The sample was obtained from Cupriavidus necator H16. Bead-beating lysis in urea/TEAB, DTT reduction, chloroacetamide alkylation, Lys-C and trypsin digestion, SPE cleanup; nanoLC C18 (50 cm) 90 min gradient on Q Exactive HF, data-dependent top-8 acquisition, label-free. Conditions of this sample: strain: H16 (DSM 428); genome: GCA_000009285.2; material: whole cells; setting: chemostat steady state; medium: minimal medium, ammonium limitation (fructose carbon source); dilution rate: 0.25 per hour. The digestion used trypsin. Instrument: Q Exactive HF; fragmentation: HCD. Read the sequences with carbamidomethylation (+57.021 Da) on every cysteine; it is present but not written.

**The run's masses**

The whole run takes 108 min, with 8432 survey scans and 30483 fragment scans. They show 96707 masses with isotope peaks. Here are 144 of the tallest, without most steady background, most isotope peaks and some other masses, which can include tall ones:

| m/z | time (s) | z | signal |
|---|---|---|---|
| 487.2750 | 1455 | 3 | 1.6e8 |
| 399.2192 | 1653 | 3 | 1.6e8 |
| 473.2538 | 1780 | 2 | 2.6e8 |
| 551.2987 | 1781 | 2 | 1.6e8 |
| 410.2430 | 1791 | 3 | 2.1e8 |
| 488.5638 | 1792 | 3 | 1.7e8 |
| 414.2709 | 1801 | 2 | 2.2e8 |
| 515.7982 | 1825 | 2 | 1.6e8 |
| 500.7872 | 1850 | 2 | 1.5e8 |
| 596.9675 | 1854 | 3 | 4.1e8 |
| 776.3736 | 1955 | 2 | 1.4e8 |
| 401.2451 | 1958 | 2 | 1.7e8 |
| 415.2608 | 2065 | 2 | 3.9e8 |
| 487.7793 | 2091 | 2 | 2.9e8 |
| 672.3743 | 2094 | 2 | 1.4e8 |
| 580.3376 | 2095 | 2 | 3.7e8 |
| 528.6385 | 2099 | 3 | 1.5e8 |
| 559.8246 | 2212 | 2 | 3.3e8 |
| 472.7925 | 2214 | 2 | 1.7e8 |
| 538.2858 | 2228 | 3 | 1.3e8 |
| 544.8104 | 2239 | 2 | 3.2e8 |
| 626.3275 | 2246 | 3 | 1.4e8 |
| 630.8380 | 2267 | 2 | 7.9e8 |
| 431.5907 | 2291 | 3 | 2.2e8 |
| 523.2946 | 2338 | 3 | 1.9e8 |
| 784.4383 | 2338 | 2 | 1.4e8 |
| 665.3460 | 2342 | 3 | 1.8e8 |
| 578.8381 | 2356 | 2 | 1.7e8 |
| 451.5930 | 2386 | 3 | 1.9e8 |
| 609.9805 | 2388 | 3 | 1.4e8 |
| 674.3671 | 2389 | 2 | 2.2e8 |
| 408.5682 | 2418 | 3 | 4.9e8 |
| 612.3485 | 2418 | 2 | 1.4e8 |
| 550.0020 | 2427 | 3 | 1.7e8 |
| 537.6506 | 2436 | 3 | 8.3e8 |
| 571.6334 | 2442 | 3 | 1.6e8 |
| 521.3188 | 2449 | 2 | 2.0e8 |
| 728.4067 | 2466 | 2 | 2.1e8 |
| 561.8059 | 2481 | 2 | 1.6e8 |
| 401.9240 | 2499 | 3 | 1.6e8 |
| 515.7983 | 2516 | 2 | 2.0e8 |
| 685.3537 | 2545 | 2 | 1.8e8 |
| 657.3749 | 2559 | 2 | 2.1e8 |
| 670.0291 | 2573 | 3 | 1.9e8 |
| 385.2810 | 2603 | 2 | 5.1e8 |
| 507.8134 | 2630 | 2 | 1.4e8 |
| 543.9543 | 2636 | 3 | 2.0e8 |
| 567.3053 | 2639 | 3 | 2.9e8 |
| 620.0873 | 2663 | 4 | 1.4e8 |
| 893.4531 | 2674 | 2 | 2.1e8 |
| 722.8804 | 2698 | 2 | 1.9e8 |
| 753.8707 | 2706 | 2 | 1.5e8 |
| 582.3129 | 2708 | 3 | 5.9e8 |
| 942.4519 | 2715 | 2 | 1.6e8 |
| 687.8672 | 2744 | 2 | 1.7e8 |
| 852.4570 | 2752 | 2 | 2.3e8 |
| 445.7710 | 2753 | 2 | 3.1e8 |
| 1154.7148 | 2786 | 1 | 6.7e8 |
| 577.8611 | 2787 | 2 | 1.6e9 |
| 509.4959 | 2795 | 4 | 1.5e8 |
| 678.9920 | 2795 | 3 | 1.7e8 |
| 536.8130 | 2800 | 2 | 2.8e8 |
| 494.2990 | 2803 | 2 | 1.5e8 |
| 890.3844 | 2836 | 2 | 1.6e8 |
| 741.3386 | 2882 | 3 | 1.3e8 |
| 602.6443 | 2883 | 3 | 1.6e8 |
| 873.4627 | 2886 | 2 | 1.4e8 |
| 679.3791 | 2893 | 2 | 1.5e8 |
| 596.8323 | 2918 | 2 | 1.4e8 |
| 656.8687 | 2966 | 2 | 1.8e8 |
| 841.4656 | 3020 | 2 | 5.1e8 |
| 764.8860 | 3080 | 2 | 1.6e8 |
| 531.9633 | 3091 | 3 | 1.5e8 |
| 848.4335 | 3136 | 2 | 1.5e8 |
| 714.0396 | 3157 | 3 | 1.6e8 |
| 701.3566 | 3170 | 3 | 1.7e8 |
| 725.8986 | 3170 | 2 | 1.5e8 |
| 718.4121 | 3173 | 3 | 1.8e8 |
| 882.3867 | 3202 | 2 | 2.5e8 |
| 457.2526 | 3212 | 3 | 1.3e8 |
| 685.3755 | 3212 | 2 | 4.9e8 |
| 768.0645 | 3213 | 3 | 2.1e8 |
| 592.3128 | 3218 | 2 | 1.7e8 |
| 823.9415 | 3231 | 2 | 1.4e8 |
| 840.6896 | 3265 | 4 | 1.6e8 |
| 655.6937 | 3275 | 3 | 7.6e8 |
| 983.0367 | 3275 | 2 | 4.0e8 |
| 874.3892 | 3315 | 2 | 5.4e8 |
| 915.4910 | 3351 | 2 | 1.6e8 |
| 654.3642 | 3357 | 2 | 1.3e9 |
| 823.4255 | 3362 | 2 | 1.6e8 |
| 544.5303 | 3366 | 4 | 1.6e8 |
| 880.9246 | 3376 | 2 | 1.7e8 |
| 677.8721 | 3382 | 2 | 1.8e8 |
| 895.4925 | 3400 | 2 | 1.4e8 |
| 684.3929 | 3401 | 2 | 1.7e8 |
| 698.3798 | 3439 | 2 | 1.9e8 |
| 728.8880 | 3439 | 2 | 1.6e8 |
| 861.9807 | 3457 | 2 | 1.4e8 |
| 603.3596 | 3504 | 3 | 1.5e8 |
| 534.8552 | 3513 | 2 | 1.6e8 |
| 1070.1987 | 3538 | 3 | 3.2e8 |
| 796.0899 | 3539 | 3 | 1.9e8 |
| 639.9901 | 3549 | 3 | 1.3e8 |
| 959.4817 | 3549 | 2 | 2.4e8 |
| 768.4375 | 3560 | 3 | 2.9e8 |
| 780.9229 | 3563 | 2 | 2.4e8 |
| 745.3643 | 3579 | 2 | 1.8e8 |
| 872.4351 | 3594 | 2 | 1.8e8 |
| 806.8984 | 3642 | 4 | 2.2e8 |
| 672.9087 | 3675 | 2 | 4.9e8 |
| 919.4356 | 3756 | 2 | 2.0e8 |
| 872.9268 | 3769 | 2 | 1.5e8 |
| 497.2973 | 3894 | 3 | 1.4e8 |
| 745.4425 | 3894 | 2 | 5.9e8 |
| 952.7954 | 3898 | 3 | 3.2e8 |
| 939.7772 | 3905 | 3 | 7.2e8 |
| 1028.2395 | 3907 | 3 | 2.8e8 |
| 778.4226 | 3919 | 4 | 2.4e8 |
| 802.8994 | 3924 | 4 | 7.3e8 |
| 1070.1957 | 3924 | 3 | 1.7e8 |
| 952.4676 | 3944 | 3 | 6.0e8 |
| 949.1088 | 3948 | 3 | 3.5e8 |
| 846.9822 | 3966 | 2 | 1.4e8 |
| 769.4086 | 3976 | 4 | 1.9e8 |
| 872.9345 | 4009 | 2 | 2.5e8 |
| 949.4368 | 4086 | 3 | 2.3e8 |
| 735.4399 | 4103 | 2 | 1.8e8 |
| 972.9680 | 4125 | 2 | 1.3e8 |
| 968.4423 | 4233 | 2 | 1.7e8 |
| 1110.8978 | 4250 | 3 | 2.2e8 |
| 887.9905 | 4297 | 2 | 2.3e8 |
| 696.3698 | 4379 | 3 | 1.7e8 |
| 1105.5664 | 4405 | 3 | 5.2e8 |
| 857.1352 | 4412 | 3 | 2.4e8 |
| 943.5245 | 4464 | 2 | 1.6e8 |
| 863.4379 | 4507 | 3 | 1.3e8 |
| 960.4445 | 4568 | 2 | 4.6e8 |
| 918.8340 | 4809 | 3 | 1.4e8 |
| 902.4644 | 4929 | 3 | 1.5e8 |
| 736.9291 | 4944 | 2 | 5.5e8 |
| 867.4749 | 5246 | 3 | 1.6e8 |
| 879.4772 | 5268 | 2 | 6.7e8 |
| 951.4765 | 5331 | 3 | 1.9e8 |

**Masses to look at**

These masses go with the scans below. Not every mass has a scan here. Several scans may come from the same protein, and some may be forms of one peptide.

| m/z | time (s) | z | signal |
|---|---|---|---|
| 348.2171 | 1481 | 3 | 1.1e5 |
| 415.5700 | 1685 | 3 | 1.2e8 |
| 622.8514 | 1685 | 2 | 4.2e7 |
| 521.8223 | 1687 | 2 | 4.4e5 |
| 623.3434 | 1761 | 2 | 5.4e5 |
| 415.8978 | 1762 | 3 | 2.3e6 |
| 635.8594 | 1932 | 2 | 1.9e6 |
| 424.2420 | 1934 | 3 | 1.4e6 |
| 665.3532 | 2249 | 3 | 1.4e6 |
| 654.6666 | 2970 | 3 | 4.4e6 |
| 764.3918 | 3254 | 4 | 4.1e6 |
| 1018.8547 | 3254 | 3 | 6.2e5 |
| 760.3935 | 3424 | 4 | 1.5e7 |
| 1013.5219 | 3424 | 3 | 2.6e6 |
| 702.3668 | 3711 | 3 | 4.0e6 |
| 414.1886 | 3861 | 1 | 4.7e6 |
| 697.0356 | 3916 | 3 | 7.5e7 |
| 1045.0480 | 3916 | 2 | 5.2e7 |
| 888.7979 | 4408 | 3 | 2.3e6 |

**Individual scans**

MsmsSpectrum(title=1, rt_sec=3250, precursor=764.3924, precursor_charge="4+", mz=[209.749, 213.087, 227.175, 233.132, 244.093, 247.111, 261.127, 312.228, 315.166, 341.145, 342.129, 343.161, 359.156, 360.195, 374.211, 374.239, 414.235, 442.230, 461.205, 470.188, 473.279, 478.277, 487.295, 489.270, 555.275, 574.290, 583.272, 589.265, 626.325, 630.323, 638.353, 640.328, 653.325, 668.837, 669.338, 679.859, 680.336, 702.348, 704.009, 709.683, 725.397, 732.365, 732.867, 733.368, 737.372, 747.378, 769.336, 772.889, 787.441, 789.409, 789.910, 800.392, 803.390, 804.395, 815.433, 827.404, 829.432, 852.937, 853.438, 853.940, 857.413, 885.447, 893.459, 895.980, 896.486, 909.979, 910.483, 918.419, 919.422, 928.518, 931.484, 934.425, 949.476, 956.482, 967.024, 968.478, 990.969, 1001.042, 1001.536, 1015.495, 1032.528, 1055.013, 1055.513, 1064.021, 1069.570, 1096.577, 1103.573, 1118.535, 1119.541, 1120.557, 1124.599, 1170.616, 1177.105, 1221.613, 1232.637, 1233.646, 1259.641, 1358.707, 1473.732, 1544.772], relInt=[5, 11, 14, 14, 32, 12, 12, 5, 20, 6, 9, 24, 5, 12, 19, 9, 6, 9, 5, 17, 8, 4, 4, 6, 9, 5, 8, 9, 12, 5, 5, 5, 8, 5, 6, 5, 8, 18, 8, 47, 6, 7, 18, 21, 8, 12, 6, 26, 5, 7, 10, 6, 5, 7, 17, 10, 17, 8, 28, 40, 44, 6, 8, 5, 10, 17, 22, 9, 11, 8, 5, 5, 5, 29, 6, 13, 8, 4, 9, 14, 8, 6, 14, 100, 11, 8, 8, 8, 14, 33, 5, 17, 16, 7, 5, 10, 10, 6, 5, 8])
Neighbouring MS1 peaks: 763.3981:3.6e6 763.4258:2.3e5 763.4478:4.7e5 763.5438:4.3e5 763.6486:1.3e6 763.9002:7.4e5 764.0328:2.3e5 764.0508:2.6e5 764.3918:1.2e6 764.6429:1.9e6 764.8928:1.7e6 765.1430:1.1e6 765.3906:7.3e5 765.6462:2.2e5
Proposed peptides: {"GADVVM[Oxidation]ILLPDEQIADVYKNEVHDNIK": 0.99}
Fragment ions: int(PD) at 213.087, int(IL) at 227.175, int(M[Oxidation]I-CO) at 233.132, b3 at 244.093, int(VM[Oxidation]) at 247.111, int(M[Oxidation]I) at 261.127, a4 at 315.166, int(PDE) at 342.129, b4 at 343.161, int(VM[Oxidation]I) at 360.195, int(M[Oxidation]IL) at 374.211, y3 at 374.239, a5 at 414.235, b5 at 442.230, int(DVVM[Oxidation]) at 461.205, int(PDEQ) at 470.188, int(VM[Oxidation]IL) at 473.279, int(M[Oxidation]ILL) at 487.295, y4 at 489.270, int(PDEQI) at 583.272, b6 at 589.265, y5 at 626.325, y10++ at 630.323, b7-CH4SO at 638.353, y11++ at 679.859, b7 at 702.348, y18+++ at 709.683, y6 at 725.397, y12++ at 737.372, y19+++ at 747.378, y13++ at 772.889, a8 at 787.441, b8 at 815.433, y14++ at 829.432, y15++ at 893.459, b9 at 928.518, y16-NH3++ at 949.476, y8 at 968.478, y17++ at 1015.495, y18-H2O++ at 1055.013, y18-NH3++ at 1055.513, y18++ at 1064.021, y9 at 1096.577, y19++ at 1120.557, y20++ at 1177.105, y21++ at 1233.646, y10 at 1259.641, y11 at 1358.707, y12 at 1473.732, y13 at 1544.772
Further peaks fit a co-eluting peptide: GDSVTLVGFGSFSAGK, charge 2, m/z 764.89; its peaks: b4 at 359.156, y7 at 653.325, y8 at 800.392, y9 at 857.413, y10 at 956.482, y11 at 1069.570, y12 at 1170.616

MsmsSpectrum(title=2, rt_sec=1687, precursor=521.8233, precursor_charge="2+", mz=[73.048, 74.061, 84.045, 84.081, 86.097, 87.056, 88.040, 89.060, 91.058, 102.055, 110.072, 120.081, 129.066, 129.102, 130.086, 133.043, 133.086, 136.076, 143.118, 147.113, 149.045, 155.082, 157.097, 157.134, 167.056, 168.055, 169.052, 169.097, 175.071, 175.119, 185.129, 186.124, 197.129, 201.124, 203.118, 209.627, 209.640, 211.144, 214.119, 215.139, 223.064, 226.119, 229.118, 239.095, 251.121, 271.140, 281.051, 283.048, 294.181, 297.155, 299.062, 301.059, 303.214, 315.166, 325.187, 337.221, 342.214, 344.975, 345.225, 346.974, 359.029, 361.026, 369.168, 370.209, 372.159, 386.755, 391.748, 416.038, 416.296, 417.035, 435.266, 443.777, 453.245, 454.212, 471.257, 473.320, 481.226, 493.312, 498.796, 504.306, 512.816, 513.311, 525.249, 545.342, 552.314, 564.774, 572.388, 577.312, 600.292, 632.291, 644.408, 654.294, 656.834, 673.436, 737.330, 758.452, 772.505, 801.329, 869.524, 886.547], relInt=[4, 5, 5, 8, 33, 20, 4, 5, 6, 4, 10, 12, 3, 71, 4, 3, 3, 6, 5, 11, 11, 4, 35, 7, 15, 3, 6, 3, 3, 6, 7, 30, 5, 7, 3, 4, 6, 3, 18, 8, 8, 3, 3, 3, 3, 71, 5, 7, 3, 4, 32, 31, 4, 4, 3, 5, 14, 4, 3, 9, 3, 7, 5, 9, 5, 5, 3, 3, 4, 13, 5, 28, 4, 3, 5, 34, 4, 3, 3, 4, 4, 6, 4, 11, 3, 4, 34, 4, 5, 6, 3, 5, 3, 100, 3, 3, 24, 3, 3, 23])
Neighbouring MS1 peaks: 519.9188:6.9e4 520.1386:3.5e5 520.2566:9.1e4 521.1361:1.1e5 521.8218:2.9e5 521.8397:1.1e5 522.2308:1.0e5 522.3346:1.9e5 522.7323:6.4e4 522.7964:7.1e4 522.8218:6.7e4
Proposed peptides: {"GVNVTVGLRK": 0.99}
Fragment ions: immonium T at 74.061, immonium K-NH3 at 84.081, immonium L/I at 86.097, immonium N at 87.056, a2 at 129.102, y1-NH3 at 130.086, y1 at 147.113, b2 at 157.097, int(VN-CO) at 186.124, int(VT) at 201.124, int(VN) at 214.119, b3 at 271.140, int(NVT-H2O) at 297.155, y2 at 303.214, int(NVT) at 315.166, y6++ at 337.221, a4 at 342.214, b4 at 370.209, y7++ at 386.755, y3 at 416.296, y8-NH3++ at 435.266, y8++ at 443.777, b5-H2O at 453.245, b5 at 471.257, y4 at 473.320, y9++ at 493.312, precursor-H2O++ at 512.816, precursor-NH3++ at 513.311, b6-H2O at 552.314, y5 at 572.388, y6 at 673.436, y7 at 772.505, y8-NH3 at 869.524, y8 at 886.547

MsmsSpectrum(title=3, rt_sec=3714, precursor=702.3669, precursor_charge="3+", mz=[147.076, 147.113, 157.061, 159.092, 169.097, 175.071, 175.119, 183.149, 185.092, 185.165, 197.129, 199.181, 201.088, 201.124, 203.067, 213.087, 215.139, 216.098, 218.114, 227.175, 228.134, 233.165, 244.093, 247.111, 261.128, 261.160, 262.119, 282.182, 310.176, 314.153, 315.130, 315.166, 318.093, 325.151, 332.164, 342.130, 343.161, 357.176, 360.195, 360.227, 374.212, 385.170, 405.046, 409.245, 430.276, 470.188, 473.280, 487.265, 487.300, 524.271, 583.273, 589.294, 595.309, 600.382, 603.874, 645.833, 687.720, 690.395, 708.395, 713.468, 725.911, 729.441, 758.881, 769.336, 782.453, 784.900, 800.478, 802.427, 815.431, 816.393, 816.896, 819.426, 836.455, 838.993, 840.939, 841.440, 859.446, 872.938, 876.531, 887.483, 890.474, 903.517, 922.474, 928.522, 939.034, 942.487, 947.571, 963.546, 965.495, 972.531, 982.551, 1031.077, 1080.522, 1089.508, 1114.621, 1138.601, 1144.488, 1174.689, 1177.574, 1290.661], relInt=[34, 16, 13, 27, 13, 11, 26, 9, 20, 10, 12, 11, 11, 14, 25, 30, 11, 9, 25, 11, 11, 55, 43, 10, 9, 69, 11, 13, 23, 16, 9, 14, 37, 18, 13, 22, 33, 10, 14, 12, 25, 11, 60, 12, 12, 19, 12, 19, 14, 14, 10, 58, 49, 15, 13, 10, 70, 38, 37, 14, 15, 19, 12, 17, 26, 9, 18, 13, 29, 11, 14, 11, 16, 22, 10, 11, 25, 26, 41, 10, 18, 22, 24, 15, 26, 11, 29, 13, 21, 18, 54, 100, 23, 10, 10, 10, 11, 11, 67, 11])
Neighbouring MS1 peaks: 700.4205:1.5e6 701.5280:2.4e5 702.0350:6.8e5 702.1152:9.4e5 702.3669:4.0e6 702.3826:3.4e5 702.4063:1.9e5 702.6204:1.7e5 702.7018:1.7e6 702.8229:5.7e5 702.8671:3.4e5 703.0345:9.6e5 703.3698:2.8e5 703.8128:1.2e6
Against scan 1, this peptide measures about 949.46 Da lighter. Shared peaks include scan 1's b3, b4, b8 and b9. Moved by the same mass: scan 1's y9 to 147.113 (y1 here), y10 to 310.176 (y2 here), y11 to 409.245 (y3 here), y12 to 524.271 (y4 here), y13 to 595.309 (y5 here).
Proposed peptides: {"GADVVM[Oxidation]ILLPDEQIADVYK": 0.99}
Fragment ions: y2-NH3++ at 147.076, y1 at 147.113, a3 at 216.098, b3 at 244.093, y2 at 310.176, a4 at 315.166, b4-H2O at 325.151, int(PDE) at 342.130, b4 at 343.161, int(VM[Oxidation]I) at 360.195, int(M[Oxidation]IL) at 374.212, y3 at 409.245, int(PDEQ) at 470.188, int(VM[Oxidation]IL) at 473.280, y4 at 524.271, int(PDEQI) at 583.273, y10++ at 589.294, y5 at 595.309, y11++ at 645.833, y6 at 708.395, b8 at 815.431, y7-NH3 at 819.426, y7 at 836.455, b9 at 928.522, y8 at 965.495, y9 at 1080.522, y10 at 1177.574, y11 at 1290.661
Further peaks fit a co-eluting peptide: MSLVLGPAFPWGK, charge 2, m/z 701.88; its peaks: b3 at 332.164, y4 at 487.265, y7 at 802.427, y8 at 859.446, y9 at 972.531

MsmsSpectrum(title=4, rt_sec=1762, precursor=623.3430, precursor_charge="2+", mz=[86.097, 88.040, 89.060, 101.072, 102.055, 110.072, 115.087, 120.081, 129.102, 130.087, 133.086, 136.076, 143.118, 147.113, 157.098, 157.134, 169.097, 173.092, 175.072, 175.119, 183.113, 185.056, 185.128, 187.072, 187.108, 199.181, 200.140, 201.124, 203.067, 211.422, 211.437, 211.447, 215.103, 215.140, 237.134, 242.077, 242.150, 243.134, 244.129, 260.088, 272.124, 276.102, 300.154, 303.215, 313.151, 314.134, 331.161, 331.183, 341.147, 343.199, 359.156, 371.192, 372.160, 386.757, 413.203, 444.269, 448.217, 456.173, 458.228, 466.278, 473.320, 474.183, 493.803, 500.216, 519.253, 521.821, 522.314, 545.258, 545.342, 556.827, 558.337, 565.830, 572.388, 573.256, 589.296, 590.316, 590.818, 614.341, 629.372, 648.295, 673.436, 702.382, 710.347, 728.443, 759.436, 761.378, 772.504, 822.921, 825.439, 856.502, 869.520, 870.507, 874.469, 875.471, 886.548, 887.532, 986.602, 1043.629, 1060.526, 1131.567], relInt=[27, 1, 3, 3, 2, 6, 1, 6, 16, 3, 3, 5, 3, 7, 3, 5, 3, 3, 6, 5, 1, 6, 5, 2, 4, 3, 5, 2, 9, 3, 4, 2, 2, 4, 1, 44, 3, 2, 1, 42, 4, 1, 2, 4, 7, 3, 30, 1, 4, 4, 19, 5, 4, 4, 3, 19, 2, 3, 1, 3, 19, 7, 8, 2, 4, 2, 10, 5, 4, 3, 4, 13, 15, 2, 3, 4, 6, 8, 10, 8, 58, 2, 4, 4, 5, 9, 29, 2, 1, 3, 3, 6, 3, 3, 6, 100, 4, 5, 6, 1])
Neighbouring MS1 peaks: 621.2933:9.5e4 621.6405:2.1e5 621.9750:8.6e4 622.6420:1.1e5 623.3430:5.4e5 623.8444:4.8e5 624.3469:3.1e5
Against scan 2, the neutral mass is about 203.04 Da heavier. Recurring here: that scan's y1, y2, y4, y5, y6, y7 and y7++. Moved by the same mass: that scan's b3 to 474.183 (b5 here), b4 to 573.256 (b6 here).
Proposed peptides: {"DSGVN[Deamidated]VTVGLRK": 0.99}
Fragment ions: immonium L/I at 86.097, a1 at 88.040, y1-H2O at 129.102, y1-NH3 at 130.087, y1 at 147.113, int(GV) at 157.098, a2 at 175.072, int(VT-H2O) at 183.113, b2-H2O at 185.056, int(VN[Deamidated]-CO) at 187.108, int(VT) at 201.124, b2 at 203.067, int(VN[Deamidated]) at 215.103, b3-H2O at 242.077, int(SGV) at 244.129, b3 at 260.088, int(GVN[Deamidated]) at 272.124, y2 at 303.215, a4 at 331.161, b4-H2O at 341.147, b4 at 359.156, int(GVN[Deamidated]V) at 371.192, y7++ at 386.757, y8++ at 444.269, b5-H2O at 456.173, y4 at 473.320, b5 at 474.183, y9++ at 493.803, y10++ at 522.314, a6 at 545.258, y11-H2O++ at 556.827, y11++ at 565.830, y5 at 572.388, b6 at 573.256, precursor-H2O++ at 614.341, y6 at 673.436, y7 at 772.504, y8-H2O at 869.520, y8-NH3 at 870.507, y8 at 887.532, y9 at 986.602, y10 at 1043.629

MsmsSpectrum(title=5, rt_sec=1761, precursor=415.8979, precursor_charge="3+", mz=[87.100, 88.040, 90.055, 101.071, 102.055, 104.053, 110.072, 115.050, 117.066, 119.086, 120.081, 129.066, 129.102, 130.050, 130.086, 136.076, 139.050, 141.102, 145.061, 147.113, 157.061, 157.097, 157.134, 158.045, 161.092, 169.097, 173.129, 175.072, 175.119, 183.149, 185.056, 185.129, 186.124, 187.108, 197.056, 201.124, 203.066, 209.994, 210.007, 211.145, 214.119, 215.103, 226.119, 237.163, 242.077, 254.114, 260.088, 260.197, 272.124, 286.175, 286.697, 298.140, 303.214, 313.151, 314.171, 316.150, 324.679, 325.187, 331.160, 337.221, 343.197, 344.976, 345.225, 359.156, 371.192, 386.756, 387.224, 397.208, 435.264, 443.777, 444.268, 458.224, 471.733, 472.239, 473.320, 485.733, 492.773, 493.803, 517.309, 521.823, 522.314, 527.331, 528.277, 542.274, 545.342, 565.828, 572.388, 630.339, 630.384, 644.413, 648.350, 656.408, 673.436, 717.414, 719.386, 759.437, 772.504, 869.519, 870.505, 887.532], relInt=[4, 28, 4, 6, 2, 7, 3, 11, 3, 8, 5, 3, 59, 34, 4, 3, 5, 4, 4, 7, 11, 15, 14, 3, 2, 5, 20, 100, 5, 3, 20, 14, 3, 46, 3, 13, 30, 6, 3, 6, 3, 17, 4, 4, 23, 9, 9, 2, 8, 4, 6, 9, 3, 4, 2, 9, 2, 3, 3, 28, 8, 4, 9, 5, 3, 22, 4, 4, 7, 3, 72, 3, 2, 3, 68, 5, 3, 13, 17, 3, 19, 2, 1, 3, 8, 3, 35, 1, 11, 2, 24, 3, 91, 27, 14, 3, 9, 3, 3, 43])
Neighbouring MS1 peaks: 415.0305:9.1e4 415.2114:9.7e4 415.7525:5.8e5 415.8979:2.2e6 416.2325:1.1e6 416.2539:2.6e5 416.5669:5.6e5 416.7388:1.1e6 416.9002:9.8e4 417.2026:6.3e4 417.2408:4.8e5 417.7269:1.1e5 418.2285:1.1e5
Same neutral mass as scan 4, in a different charge state and at about the same time. The peaks in common include that scan's y6, y7, y7++, y8, y8++, y9++, y10++ and y11++.
Proposed peptides: {"DSGVN[Deamidated]VTVGLRK": 0.99}
Fragment ions: a1 at 88.040, int(SG-CO) at 117.066, y1-H2O at 129.102, y1-NH3 at 130.086, int(SG) at 145.061, y1 at 147.113, int(GV) at 157.097, int(VT-CO) at 173.129, a2 at 175.072, b2-H2O at 185.056, int(VN[Deamidated]-CO) at 187.108, int(VT) at 201.124, b2 at 203.066, int(VN[Deamidated]) at 215.103, y4++ at 237.163, b3-H2O at 242.077, b3 at 260.088, int(GVN[Deamidated]) at 272.124, y5++ at 286.697, int(N[Deamidated]VT-H2O) at 298.140, y2 at 303.214, int(VN[Deamidated]V) at 314.171, int(N[Deamidated]VT) at 316.150, a4 at 331.160, y6++ at 337.221, b4 at 359.156, int(GVN[Deamidated]V) at 371.192, y7++ at 386.756, y8-H2O++ at 435.264, y8++ at 444.268, y4 at 473.320, y9++ at 493.803, y10++ at 522.314, y11++ at 565.828, y5 at 572.388, y6-NH3 at 656.408, y6 at 673.436, y7 at 772.504, y8-H2O at 869.519, y8-NH3 at 870.505, y8 at 887.532

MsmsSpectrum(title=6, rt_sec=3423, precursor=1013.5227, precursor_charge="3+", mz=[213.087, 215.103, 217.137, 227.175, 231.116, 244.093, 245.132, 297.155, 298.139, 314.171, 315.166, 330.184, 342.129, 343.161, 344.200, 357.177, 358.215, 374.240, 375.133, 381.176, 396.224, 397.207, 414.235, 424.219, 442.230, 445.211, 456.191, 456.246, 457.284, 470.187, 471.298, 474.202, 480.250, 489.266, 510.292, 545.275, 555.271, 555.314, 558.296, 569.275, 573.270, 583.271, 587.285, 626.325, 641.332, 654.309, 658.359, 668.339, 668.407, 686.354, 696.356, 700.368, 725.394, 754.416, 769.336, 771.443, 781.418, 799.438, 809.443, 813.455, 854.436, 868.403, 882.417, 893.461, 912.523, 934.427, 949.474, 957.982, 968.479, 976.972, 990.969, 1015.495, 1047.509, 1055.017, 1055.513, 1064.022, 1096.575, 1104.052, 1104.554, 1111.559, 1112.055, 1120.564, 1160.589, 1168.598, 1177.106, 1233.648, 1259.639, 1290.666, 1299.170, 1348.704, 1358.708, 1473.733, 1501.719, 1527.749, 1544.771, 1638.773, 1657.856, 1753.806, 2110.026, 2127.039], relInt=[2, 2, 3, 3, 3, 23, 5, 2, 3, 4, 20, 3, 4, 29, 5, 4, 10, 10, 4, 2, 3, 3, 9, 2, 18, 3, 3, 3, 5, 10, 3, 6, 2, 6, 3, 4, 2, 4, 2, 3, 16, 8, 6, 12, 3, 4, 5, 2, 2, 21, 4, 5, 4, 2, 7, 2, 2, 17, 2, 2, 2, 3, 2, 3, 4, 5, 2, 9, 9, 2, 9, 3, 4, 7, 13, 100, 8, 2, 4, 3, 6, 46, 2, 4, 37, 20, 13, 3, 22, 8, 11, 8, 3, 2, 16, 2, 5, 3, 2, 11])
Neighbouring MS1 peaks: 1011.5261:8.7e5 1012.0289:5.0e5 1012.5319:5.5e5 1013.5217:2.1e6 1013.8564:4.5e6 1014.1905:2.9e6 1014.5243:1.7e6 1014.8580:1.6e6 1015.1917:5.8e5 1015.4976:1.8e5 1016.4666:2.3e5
Compared with scan 1, the neutral mass is about 15.99 Da lighter. Recurring here: scan 1's y12, y13, y15++, y17++, y18++, y19++, y20++ and y21++. Shifted by that mass: scan 1's b6 to 573.270, b7 to 686.354, b8 to 799.438, b9 to 912.523.
Proposed peptides: {"GADVVMILLPDEQIADVYKNEVHDNIK": 0.99}
Fragment ions: int(PD) at 213.087, int(DV) at 215.103, int(MI-CO) at 217.137, int(IL) at 227.175, int(VM) at 231.116, b3 at 244.093, int(MI) at 245.132, int(DVV) at 314.171, a4 at 315.166, int(VVM) at 330.184, int(PDE) at 342.129, b4 at 343.161, int(VMI) at 344.200, int(MIL) at 358.215, y3 at 374.240, a5 at 414.235, b5-H2O at 424.219, b5 at 442.230, int(DVVM) at 445.211, int(VMIL) at 457.284, int(PDEQ) at 470.187, int(MILL) at 471.298, y4 at 489.266, a6 at 545.275, b6 at 573.270, int(PDEQI) at 583.271, y5 at 626.325, int(PDEQIA) at 654.309, a7 at 658.359, b7-H2O at 668.339, b7 at 686.354, y6 at 725.394, a8 at 771.443, b8 at 799.438, y7 at 854.436, y15++ at 893.461, b9 at 912.523, y16-NH3++ at 949.474, y16++ at 957.982, y8 at 968.479, y17++ at 1015.495, y18-H2O++ at 1055.017, y18-NH3++ at 1055.513, y18++ at 1064.022, y9 at 1096.575, y19-H2O++ at 1111.559, y19-NH3++ at 1112.055, y19++ at 1120.564, y20-NH3++ at 1168.598, y20++ at 1177.106, y21++ at 1233.648, y10 at 1259.639, y22-NH3++ at 1290.666, y22++ at 1299.170, y23++ at 1348.704, y11 at 1358.708, y12 at 1473.733, y13-NH3 at 1527.749, y13 at 1544.771, y14 at 1657.856, y18-NH3 at 2110.026, y18 at 2127.039

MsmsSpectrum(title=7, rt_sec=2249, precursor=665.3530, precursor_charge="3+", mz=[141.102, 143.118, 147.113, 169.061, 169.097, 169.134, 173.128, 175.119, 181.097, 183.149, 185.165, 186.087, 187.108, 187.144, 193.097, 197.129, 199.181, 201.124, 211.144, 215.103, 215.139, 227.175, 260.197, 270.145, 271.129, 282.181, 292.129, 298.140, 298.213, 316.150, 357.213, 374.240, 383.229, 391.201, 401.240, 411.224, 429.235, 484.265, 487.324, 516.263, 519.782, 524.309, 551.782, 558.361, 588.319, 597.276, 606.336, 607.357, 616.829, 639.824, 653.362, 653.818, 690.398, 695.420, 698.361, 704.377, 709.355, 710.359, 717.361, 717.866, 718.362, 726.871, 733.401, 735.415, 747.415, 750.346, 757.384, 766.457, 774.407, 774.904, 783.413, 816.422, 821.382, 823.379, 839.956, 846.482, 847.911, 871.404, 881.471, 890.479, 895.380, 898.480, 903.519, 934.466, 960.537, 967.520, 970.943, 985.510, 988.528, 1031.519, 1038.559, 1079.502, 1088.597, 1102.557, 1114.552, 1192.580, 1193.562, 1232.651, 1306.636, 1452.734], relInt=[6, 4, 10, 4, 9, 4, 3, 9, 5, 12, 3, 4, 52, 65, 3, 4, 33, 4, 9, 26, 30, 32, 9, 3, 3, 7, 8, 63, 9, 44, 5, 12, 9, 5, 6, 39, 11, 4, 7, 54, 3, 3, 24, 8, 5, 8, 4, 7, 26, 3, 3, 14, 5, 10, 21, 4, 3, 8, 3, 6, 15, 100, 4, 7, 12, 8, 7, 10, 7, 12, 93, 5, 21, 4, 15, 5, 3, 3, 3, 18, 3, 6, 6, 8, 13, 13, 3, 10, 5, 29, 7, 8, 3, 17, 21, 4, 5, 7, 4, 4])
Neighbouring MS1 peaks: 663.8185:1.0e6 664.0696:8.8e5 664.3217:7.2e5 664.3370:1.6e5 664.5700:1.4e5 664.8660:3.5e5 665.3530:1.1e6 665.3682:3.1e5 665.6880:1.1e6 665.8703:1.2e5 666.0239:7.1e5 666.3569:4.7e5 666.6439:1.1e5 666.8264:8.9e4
Proposed peptides: {"N[Deamidated]VTIIGYGSQGHAHALNLK": 0.98}
Fragment ions: y1 at 147.113, int(VT-CO) at 173.128, int(QG) at 186.087, a2 at 187.108, int(TI-CO) at 187.144, int(TI-H2O) at 197.129, int(II-CO) at 199.181, int(VT) at 201.124, b2 at 215.103, int(TI) at 215.139, int(II) at 227.175, y2 at 260.197, b3-H2O at 298.140, b3 at 316.150, y3-NH3 at 357.213, y3 at 374.240, int(IGYG) at 391.201, a4 at 401.240, b4-H2O at 411.224, b4 at 429.235, y4 at 487.324, b5-H2O at 524.309, y5 at 558.361, y11++ at 588.319, y12++ at 616.829, y6 at 695.420, y13++ at 698.361, y14-H2O++ at 717.866, y14-NH3++ at 718.362, y14++ at 726.871, y7 at 766.457, y15-H2O++ at 774.407, y15-NH3++ at 774.904, y15++ at 783.413, y16++ at 839.956, y17-H2O++ at 881.471, y17++ at 890.479, y8 at 903.519, y9 at 960.537, y10 at 1088.597, y12 at 1232.651, y14 at 1452.734

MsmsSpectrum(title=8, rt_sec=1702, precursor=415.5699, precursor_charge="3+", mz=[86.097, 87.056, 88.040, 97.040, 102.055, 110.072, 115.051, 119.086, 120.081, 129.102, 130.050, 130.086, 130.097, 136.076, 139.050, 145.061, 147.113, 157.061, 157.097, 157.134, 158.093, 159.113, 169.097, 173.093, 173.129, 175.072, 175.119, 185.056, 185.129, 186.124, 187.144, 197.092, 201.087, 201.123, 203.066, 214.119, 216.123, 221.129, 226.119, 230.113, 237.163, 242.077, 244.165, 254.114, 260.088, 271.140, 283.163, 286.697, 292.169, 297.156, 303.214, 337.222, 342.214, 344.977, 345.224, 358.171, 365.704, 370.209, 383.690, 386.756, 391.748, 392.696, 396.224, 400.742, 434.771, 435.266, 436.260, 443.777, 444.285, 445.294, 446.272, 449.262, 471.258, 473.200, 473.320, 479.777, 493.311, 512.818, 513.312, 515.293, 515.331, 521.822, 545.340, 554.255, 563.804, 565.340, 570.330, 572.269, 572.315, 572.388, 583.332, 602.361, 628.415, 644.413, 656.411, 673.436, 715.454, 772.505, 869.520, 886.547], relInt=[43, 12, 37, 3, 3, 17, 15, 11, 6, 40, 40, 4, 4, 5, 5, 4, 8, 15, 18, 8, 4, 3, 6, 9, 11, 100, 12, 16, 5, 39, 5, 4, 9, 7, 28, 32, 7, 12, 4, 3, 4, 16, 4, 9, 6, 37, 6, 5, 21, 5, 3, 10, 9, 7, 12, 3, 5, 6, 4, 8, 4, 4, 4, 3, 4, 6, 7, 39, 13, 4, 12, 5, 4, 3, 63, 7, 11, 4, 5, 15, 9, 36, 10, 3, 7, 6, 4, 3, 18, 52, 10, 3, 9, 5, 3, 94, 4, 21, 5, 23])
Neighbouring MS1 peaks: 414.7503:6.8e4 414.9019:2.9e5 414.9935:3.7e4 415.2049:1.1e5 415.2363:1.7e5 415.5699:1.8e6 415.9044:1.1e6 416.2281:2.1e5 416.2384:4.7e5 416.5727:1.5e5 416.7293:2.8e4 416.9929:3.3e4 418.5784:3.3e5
Compared with scan 4, the neutral mass is about 0.98 Da lighter. Recurring here: scan 4's b3, y1, y2, y4, y5, y6, y7 and y7++. Moved by the same mass, divided by the ion's charge: that scan's b5 to 473.200, b6 to 572.269, y8 to 886.547, y8++ to 443.777, y9++ to 493.311.
Proposed peptides: {"DSGVNVTVGLRK": 0.99}
Fragment ions: immonium L/I at 86.097, immonium N at 87.056, a1 at 88.040, y1-H2O at 129.102, y1-NH3 at 130.086, int(SG) at 145.061, y1 at 147.113, int(GV) at 157.097, int(VT-CO) at 173.129, a2 at 175.072, b2-H2O at 185.056, int(VN-CO) at 186.124, int(VT) at 201.123, b2 at 203.066, int(VN) at 214.119, y4++ at 237.163, b3-H2O at 242.077, b3 at 260.088, int(GVN) at 271.140, y5++ at 286.697, y2 at 303.214, y6++ at 337.222, int(SGVN) at 358.171, int(GVNV) at 370.209, y7++ at 386.756, y8-H2O++ at 434.771, y8-NH3++ at 435.266, y8++ at 443.777, b5 at 473.200, y4 at 473.320, y9++ at 493.311, y10-H2O++ at 512.818, y10-NH3++ at 513.312, y10++ at 521.822, b6-H2O at 554.255, y11++ at 565.340, b6 at 572.269, y5 at 572.388, y6-NH3 at 656.411, y6 at 673.436, y7 at 772.505, y8-NH3 at 869.520, y8 at 886.547

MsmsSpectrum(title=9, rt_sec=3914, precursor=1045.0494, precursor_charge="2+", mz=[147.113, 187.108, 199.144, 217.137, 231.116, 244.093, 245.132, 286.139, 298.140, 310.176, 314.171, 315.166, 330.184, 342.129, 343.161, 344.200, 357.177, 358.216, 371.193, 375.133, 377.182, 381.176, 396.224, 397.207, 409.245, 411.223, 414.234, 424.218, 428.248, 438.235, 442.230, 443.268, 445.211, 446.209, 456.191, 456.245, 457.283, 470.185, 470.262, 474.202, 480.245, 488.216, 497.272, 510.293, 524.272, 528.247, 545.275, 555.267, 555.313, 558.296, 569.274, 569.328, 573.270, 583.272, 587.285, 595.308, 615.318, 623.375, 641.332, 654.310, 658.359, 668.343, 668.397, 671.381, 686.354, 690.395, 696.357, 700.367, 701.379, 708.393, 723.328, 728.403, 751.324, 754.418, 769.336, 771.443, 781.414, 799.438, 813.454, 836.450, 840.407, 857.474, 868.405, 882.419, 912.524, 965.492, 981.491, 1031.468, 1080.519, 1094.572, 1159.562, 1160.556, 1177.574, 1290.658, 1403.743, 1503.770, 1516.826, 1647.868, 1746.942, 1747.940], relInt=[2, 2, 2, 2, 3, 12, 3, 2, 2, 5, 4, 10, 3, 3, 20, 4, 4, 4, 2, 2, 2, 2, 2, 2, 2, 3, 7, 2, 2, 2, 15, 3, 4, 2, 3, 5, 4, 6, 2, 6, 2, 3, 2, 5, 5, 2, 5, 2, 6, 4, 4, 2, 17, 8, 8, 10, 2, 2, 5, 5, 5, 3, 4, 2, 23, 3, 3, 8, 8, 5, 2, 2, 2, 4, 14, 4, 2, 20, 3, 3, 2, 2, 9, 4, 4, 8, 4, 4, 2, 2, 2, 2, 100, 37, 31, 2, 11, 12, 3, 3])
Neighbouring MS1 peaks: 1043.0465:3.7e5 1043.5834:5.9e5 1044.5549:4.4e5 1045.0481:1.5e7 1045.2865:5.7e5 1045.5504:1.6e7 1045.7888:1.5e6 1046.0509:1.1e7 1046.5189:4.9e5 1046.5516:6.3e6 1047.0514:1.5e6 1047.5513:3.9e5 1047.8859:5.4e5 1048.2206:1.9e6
Relative to scan 3, the neutral mass is about 15.99 Da lighter. The peaks in common include scan 3's y4, y5, y6, y7, y8, y9, y10 and y11. Moved by the same mass: that scan's b8 to 799.438, b9 to 912.524.
Proposed peptides: {"GADVVMILLPDEQIADVYK": 0.99}
Fragment ions: y1 at 147.113, int(VV) at 199.144, int(MI-CO) at 217.137, int(VM) at 231.116, b3 at 244.093, int(MI) at 245.132, int(ADV) at 286.139, y2 at 310.176, int(DVV) at 314.171, a4 at 315.166, int(VVM) at 330.184, int(PDE) at 342.129, b4 at 343.161, int(VMI) at 344.200, int(MIL) at 358.216, int(EQI) at 371.193, y3 at 409.245, a5 at 414.234, b5-H2O at 424.218, b5 at 442.230, int(VVMI) at 443.268, int(DVVM) at 445.211, int(VMIL) at 457.283, int(PDEQ) at 470.185, y4 at 524.272, a6 at 545.275, b6 at 573.270, int(PDEQI) at 583.272, y5 at 595.308, int(PDEQIA) at 654.310, a7 at 658.359, b7-H2O at 668.343, b7 at 686.354, y6 at 708.393, a8 at 771.443, b8 at 799.438, y7 at 836.450, b9 at 912.524, y8 at 965.492, y9 at 1080.519, y10-H2O at 1159.562, y10-NH3 at 1160.556, y10 at 1177.574, y11 at 1290.658, y12 at 1403.743, y13 at 1516.826, y14 at 1647.868, y15 at 1746.942, y15 iso1 at 1747.940

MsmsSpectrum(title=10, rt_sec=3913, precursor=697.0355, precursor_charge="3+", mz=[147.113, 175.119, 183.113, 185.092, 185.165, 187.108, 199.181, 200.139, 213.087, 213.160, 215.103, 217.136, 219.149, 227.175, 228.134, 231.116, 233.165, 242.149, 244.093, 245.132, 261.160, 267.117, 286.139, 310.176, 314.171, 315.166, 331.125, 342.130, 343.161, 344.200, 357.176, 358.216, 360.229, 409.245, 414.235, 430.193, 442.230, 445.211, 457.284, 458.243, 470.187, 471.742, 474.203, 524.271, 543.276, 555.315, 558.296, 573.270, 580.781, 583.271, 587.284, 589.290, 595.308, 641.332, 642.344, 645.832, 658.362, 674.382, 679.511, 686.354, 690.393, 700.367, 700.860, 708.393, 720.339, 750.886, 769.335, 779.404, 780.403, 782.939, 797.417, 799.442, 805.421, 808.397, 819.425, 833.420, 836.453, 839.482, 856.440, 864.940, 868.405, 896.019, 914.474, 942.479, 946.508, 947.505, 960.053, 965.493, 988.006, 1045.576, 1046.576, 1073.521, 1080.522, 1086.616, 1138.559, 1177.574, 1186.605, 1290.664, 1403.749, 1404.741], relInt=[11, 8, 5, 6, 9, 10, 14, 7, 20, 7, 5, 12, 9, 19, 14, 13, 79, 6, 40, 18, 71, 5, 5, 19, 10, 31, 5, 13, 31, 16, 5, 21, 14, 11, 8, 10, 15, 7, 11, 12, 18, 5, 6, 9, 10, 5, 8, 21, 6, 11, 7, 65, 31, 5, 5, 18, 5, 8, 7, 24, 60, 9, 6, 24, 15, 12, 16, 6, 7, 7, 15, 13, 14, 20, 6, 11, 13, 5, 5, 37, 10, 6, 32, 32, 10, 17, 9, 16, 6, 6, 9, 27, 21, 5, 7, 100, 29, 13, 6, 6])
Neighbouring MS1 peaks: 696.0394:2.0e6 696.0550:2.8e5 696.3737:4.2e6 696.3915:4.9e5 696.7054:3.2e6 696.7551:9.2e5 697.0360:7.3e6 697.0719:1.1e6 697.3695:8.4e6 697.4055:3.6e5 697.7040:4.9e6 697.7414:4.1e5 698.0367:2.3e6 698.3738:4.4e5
Same neutral mass as scan 9, at another charge and at about the same time. The peaks in common include scan 9's y5, y6, y7, y8, y9, y10, y11 and y12.
Proposed peptides: {"GADVVMILLPDEQIADVYK": 0.99}
Fragment ions: y1 at 147.113, b3 at 244.093, int(ADV) at 286.139, y2 at 310.176, int(DVV) at 314.171, a4 at 315.166, int(PDE) at 342.130, b4 at 343.161, int(VMI) at 344.200, int(MIL) at 358.216, y3 at 409.245, a5 at 414.235, b5 at 442.230, int(DVVM) at 445.211, int(VMIL) at 457.284, int(PDEQ) at 470.187, y4 at 524.271, b6 at 573.270, y10-NH3++ at 580.781, int(PDEQI) at 583.271, y10++ at 589.290, y5 at 595.308, y11++ at 645.832, a7 at 658.362, b7 at 686.354, y6 at 708.393, b8 at 799.442, y7-NH3 at 819.425, y7 at 836.453, y8 at 965.493, y9 at 1080.522, y10 at 1177.574, y11 at 1290.664, y12 at 1403.749, y12 iso1 at 1404.741

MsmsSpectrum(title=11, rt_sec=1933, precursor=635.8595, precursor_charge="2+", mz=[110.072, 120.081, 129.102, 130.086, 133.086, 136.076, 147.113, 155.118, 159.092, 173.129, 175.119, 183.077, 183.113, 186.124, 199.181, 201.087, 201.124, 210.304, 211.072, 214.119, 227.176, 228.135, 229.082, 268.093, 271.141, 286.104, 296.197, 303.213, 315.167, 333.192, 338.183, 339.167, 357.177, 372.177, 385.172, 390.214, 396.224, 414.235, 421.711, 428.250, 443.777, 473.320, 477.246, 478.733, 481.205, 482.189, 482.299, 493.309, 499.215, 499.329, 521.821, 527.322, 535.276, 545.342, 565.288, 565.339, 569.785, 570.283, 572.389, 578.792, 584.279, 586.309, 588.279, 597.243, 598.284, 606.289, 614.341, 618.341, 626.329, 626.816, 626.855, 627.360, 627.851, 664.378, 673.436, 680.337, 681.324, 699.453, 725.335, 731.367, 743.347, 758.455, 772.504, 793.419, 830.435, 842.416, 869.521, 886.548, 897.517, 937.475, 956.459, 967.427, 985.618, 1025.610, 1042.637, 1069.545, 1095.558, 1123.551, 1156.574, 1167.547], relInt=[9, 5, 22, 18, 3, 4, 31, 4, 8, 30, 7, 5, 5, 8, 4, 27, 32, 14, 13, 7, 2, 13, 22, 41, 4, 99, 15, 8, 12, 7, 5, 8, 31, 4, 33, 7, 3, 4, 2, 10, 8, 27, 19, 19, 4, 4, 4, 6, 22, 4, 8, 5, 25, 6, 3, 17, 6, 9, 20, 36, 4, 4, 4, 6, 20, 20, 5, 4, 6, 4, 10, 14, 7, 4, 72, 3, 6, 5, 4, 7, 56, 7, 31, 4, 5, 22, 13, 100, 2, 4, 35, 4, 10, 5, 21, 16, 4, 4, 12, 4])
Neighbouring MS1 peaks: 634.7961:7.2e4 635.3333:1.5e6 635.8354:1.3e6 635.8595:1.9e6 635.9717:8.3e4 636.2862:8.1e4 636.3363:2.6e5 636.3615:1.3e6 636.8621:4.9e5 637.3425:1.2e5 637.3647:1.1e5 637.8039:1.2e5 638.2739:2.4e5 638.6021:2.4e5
Relative to scan 8, the neutral mass is about 26.02 Da heavier. The peaks in common include that scan's y5, y6, y7, y8, y8++, y9++, y10++ and y11++. Shifted by that mass: scan 8's b2 to 229.082, b3 to 286.104, b5 to 499.215, b6 to 598.284.
Proposed peptides: {"[Delta:H(2)C(2)]-DSGVNVTVGLRK": 0.85, "anything else": 0.15}
Fragment ions: y1-H2O at 129.102, y1-NH3 at 130.086, y1 at 147.113, int(VT-CO) at 173.129, int(VT-H2O) at 183.113, int(VN-CO) at 186.124, a2 at 201.087, int(VT) at 201.124, b2-H2O at 211.072, int(VN) at 214.119, b2 at 229.082, b3-H2O at 268.093, int(GVN) at 271.141, b3 at 286.104, y2 at 303.213, int(NVT) at 315.167, a4 at 357.177, b4 at 385.172, int(VNVT) at 414.235, y8++ at 443.777, y4 at 473.320, b5-H2O at 481.205, b5-NH3 at 482.189, y9++ at 493.309, b5 at 499.215, y10++ at 521.821, y11++ at 565.339, y5 at 572.389, b6 at 598.284, precursor-H2O++ at 626.855, precursor-H2O++ iso1 at 627.360, y6 at 673.436, b7-H2O at 681.324, y7 at 772.504, y8-NH3 at 869.521, y8 at 886.548, y9 at 985.618, y10-NH3 at 1025.610, y10 at 1042.637

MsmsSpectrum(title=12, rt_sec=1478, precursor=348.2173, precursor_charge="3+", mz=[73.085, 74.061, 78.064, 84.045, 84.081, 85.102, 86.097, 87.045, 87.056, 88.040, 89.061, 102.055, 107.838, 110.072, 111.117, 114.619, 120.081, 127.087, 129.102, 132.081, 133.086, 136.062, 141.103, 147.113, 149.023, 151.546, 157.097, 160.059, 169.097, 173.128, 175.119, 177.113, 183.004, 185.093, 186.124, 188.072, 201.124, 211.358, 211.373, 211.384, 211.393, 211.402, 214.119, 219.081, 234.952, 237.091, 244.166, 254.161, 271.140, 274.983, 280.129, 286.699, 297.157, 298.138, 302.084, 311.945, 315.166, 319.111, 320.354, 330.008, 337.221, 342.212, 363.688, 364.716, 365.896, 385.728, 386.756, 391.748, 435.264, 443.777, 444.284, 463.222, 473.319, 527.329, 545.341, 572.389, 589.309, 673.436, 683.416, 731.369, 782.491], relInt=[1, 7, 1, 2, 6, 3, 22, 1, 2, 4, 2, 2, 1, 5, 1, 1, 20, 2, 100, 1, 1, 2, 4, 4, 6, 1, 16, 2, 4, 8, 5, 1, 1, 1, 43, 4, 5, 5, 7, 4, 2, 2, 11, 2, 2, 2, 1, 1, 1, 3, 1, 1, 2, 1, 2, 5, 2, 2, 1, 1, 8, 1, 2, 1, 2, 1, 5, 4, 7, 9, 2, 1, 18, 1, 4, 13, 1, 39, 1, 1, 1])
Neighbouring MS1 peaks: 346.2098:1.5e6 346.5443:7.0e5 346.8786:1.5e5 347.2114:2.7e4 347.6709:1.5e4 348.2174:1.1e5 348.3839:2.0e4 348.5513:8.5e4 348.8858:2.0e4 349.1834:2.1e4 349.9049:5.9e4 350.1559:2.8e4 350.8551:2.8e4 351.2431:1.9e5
The same neutral mass as scan 2, in a different charge state, but 3 min earlier. Recurring here: that scan's b3, y1, y4, y5, y6, y6++, y7++ and y8++.
Proposed peptides: {"GVNVTVGLRK": 0.99}
Fragment ions: y1++ at 74.061, immonium K-NH3 at 84.081, immonium L/I at 86.097, immonium N at 87.056, a2 at 129.102, y1 at 147.113, b2 at 157.097, int(VT-CO) at 173.128, int(VN-CO) at 186.124, int(VT) at 201.124, int(VN) at 214.119, b3 at 271.140, y5++ at 286.699, int(NVT-H2O) at 297.157, int(NVT) at 315.166, y6++ at 337.221, precursor-H2O+++ at 342.212, y7++ at 386.756, y8-NH3++ at 435.264, y8++ at 443.777, y4 at 473.319, y5 at 572.389, y6 at 673.436

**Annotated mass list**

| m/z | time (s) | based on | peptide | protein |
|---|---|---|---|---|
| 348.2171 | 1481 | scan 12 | GVNVTVGLRK | ilvC |
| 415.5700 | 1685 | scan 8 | DSGVNVTVGLRK | ilvC |
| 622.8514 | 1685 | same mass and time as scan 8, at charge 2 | DSGVNVTVGLRK | ilvC |
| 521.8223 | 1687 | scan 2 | GVNVTVGLRK | ilvC |
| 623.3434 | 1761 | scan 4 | DSGVN[Deamidated]VTVGLRK | ilvC |
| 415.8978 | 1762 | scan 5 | DSGVN[Deamidated]VTVGLRK | ilvC |
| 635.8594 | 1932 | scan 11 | [Delta:H(2)C(2)]-DSGVNVTVGLRK | ilvC |
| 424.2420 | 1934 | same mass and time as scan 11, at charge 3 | [Delta:H(2)C(2)]-DSGVNVTVGLRK | ilvC |
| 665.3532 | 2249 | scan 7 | N[Deamidated]VTIIGYGSQGHAHALNLK | ilvC |
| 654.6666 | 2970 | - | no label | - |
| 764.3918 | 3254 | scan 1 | GADVVM[Oxidation]ILLPDEQIADVYKNEVHDNIK | ilvC |
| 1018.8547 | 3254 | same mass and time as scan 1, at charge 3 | GADVVM[Oxidation]ILLPDEQIADVYKNEVHDNIK | ilvC |
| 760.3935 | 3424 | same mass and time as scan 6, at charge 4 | GADVVMILLPDEQIADVYKNEVHDNIK | ilvC |
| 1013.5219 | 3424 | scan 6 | GADVVMILLPDEQIADVYKNEVHDNIK | ilvC |
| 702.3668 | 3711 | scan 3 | GADVVM[Oxidation]ILLPDEQIADVYK | ilvC |
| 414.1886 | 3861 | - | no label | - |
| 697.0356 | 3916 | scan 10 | GADVVMILLPDEQIADVYK | ilvC |
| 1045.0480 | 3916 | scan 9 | GADVVMILLPDEQIADVYK | ilvC |
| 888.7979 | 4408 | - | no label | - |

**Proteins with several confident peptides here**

- Scans 1, 2, 3, 4, 5, 6, 7, 8, 9, 10, 11 and 12: 5 peptides of Ketol-acid reductoisomerase (NADP(+)) (ilvC, Q0KCU2). These scans cover residues 18-48 and 72-98 of its 338 residues.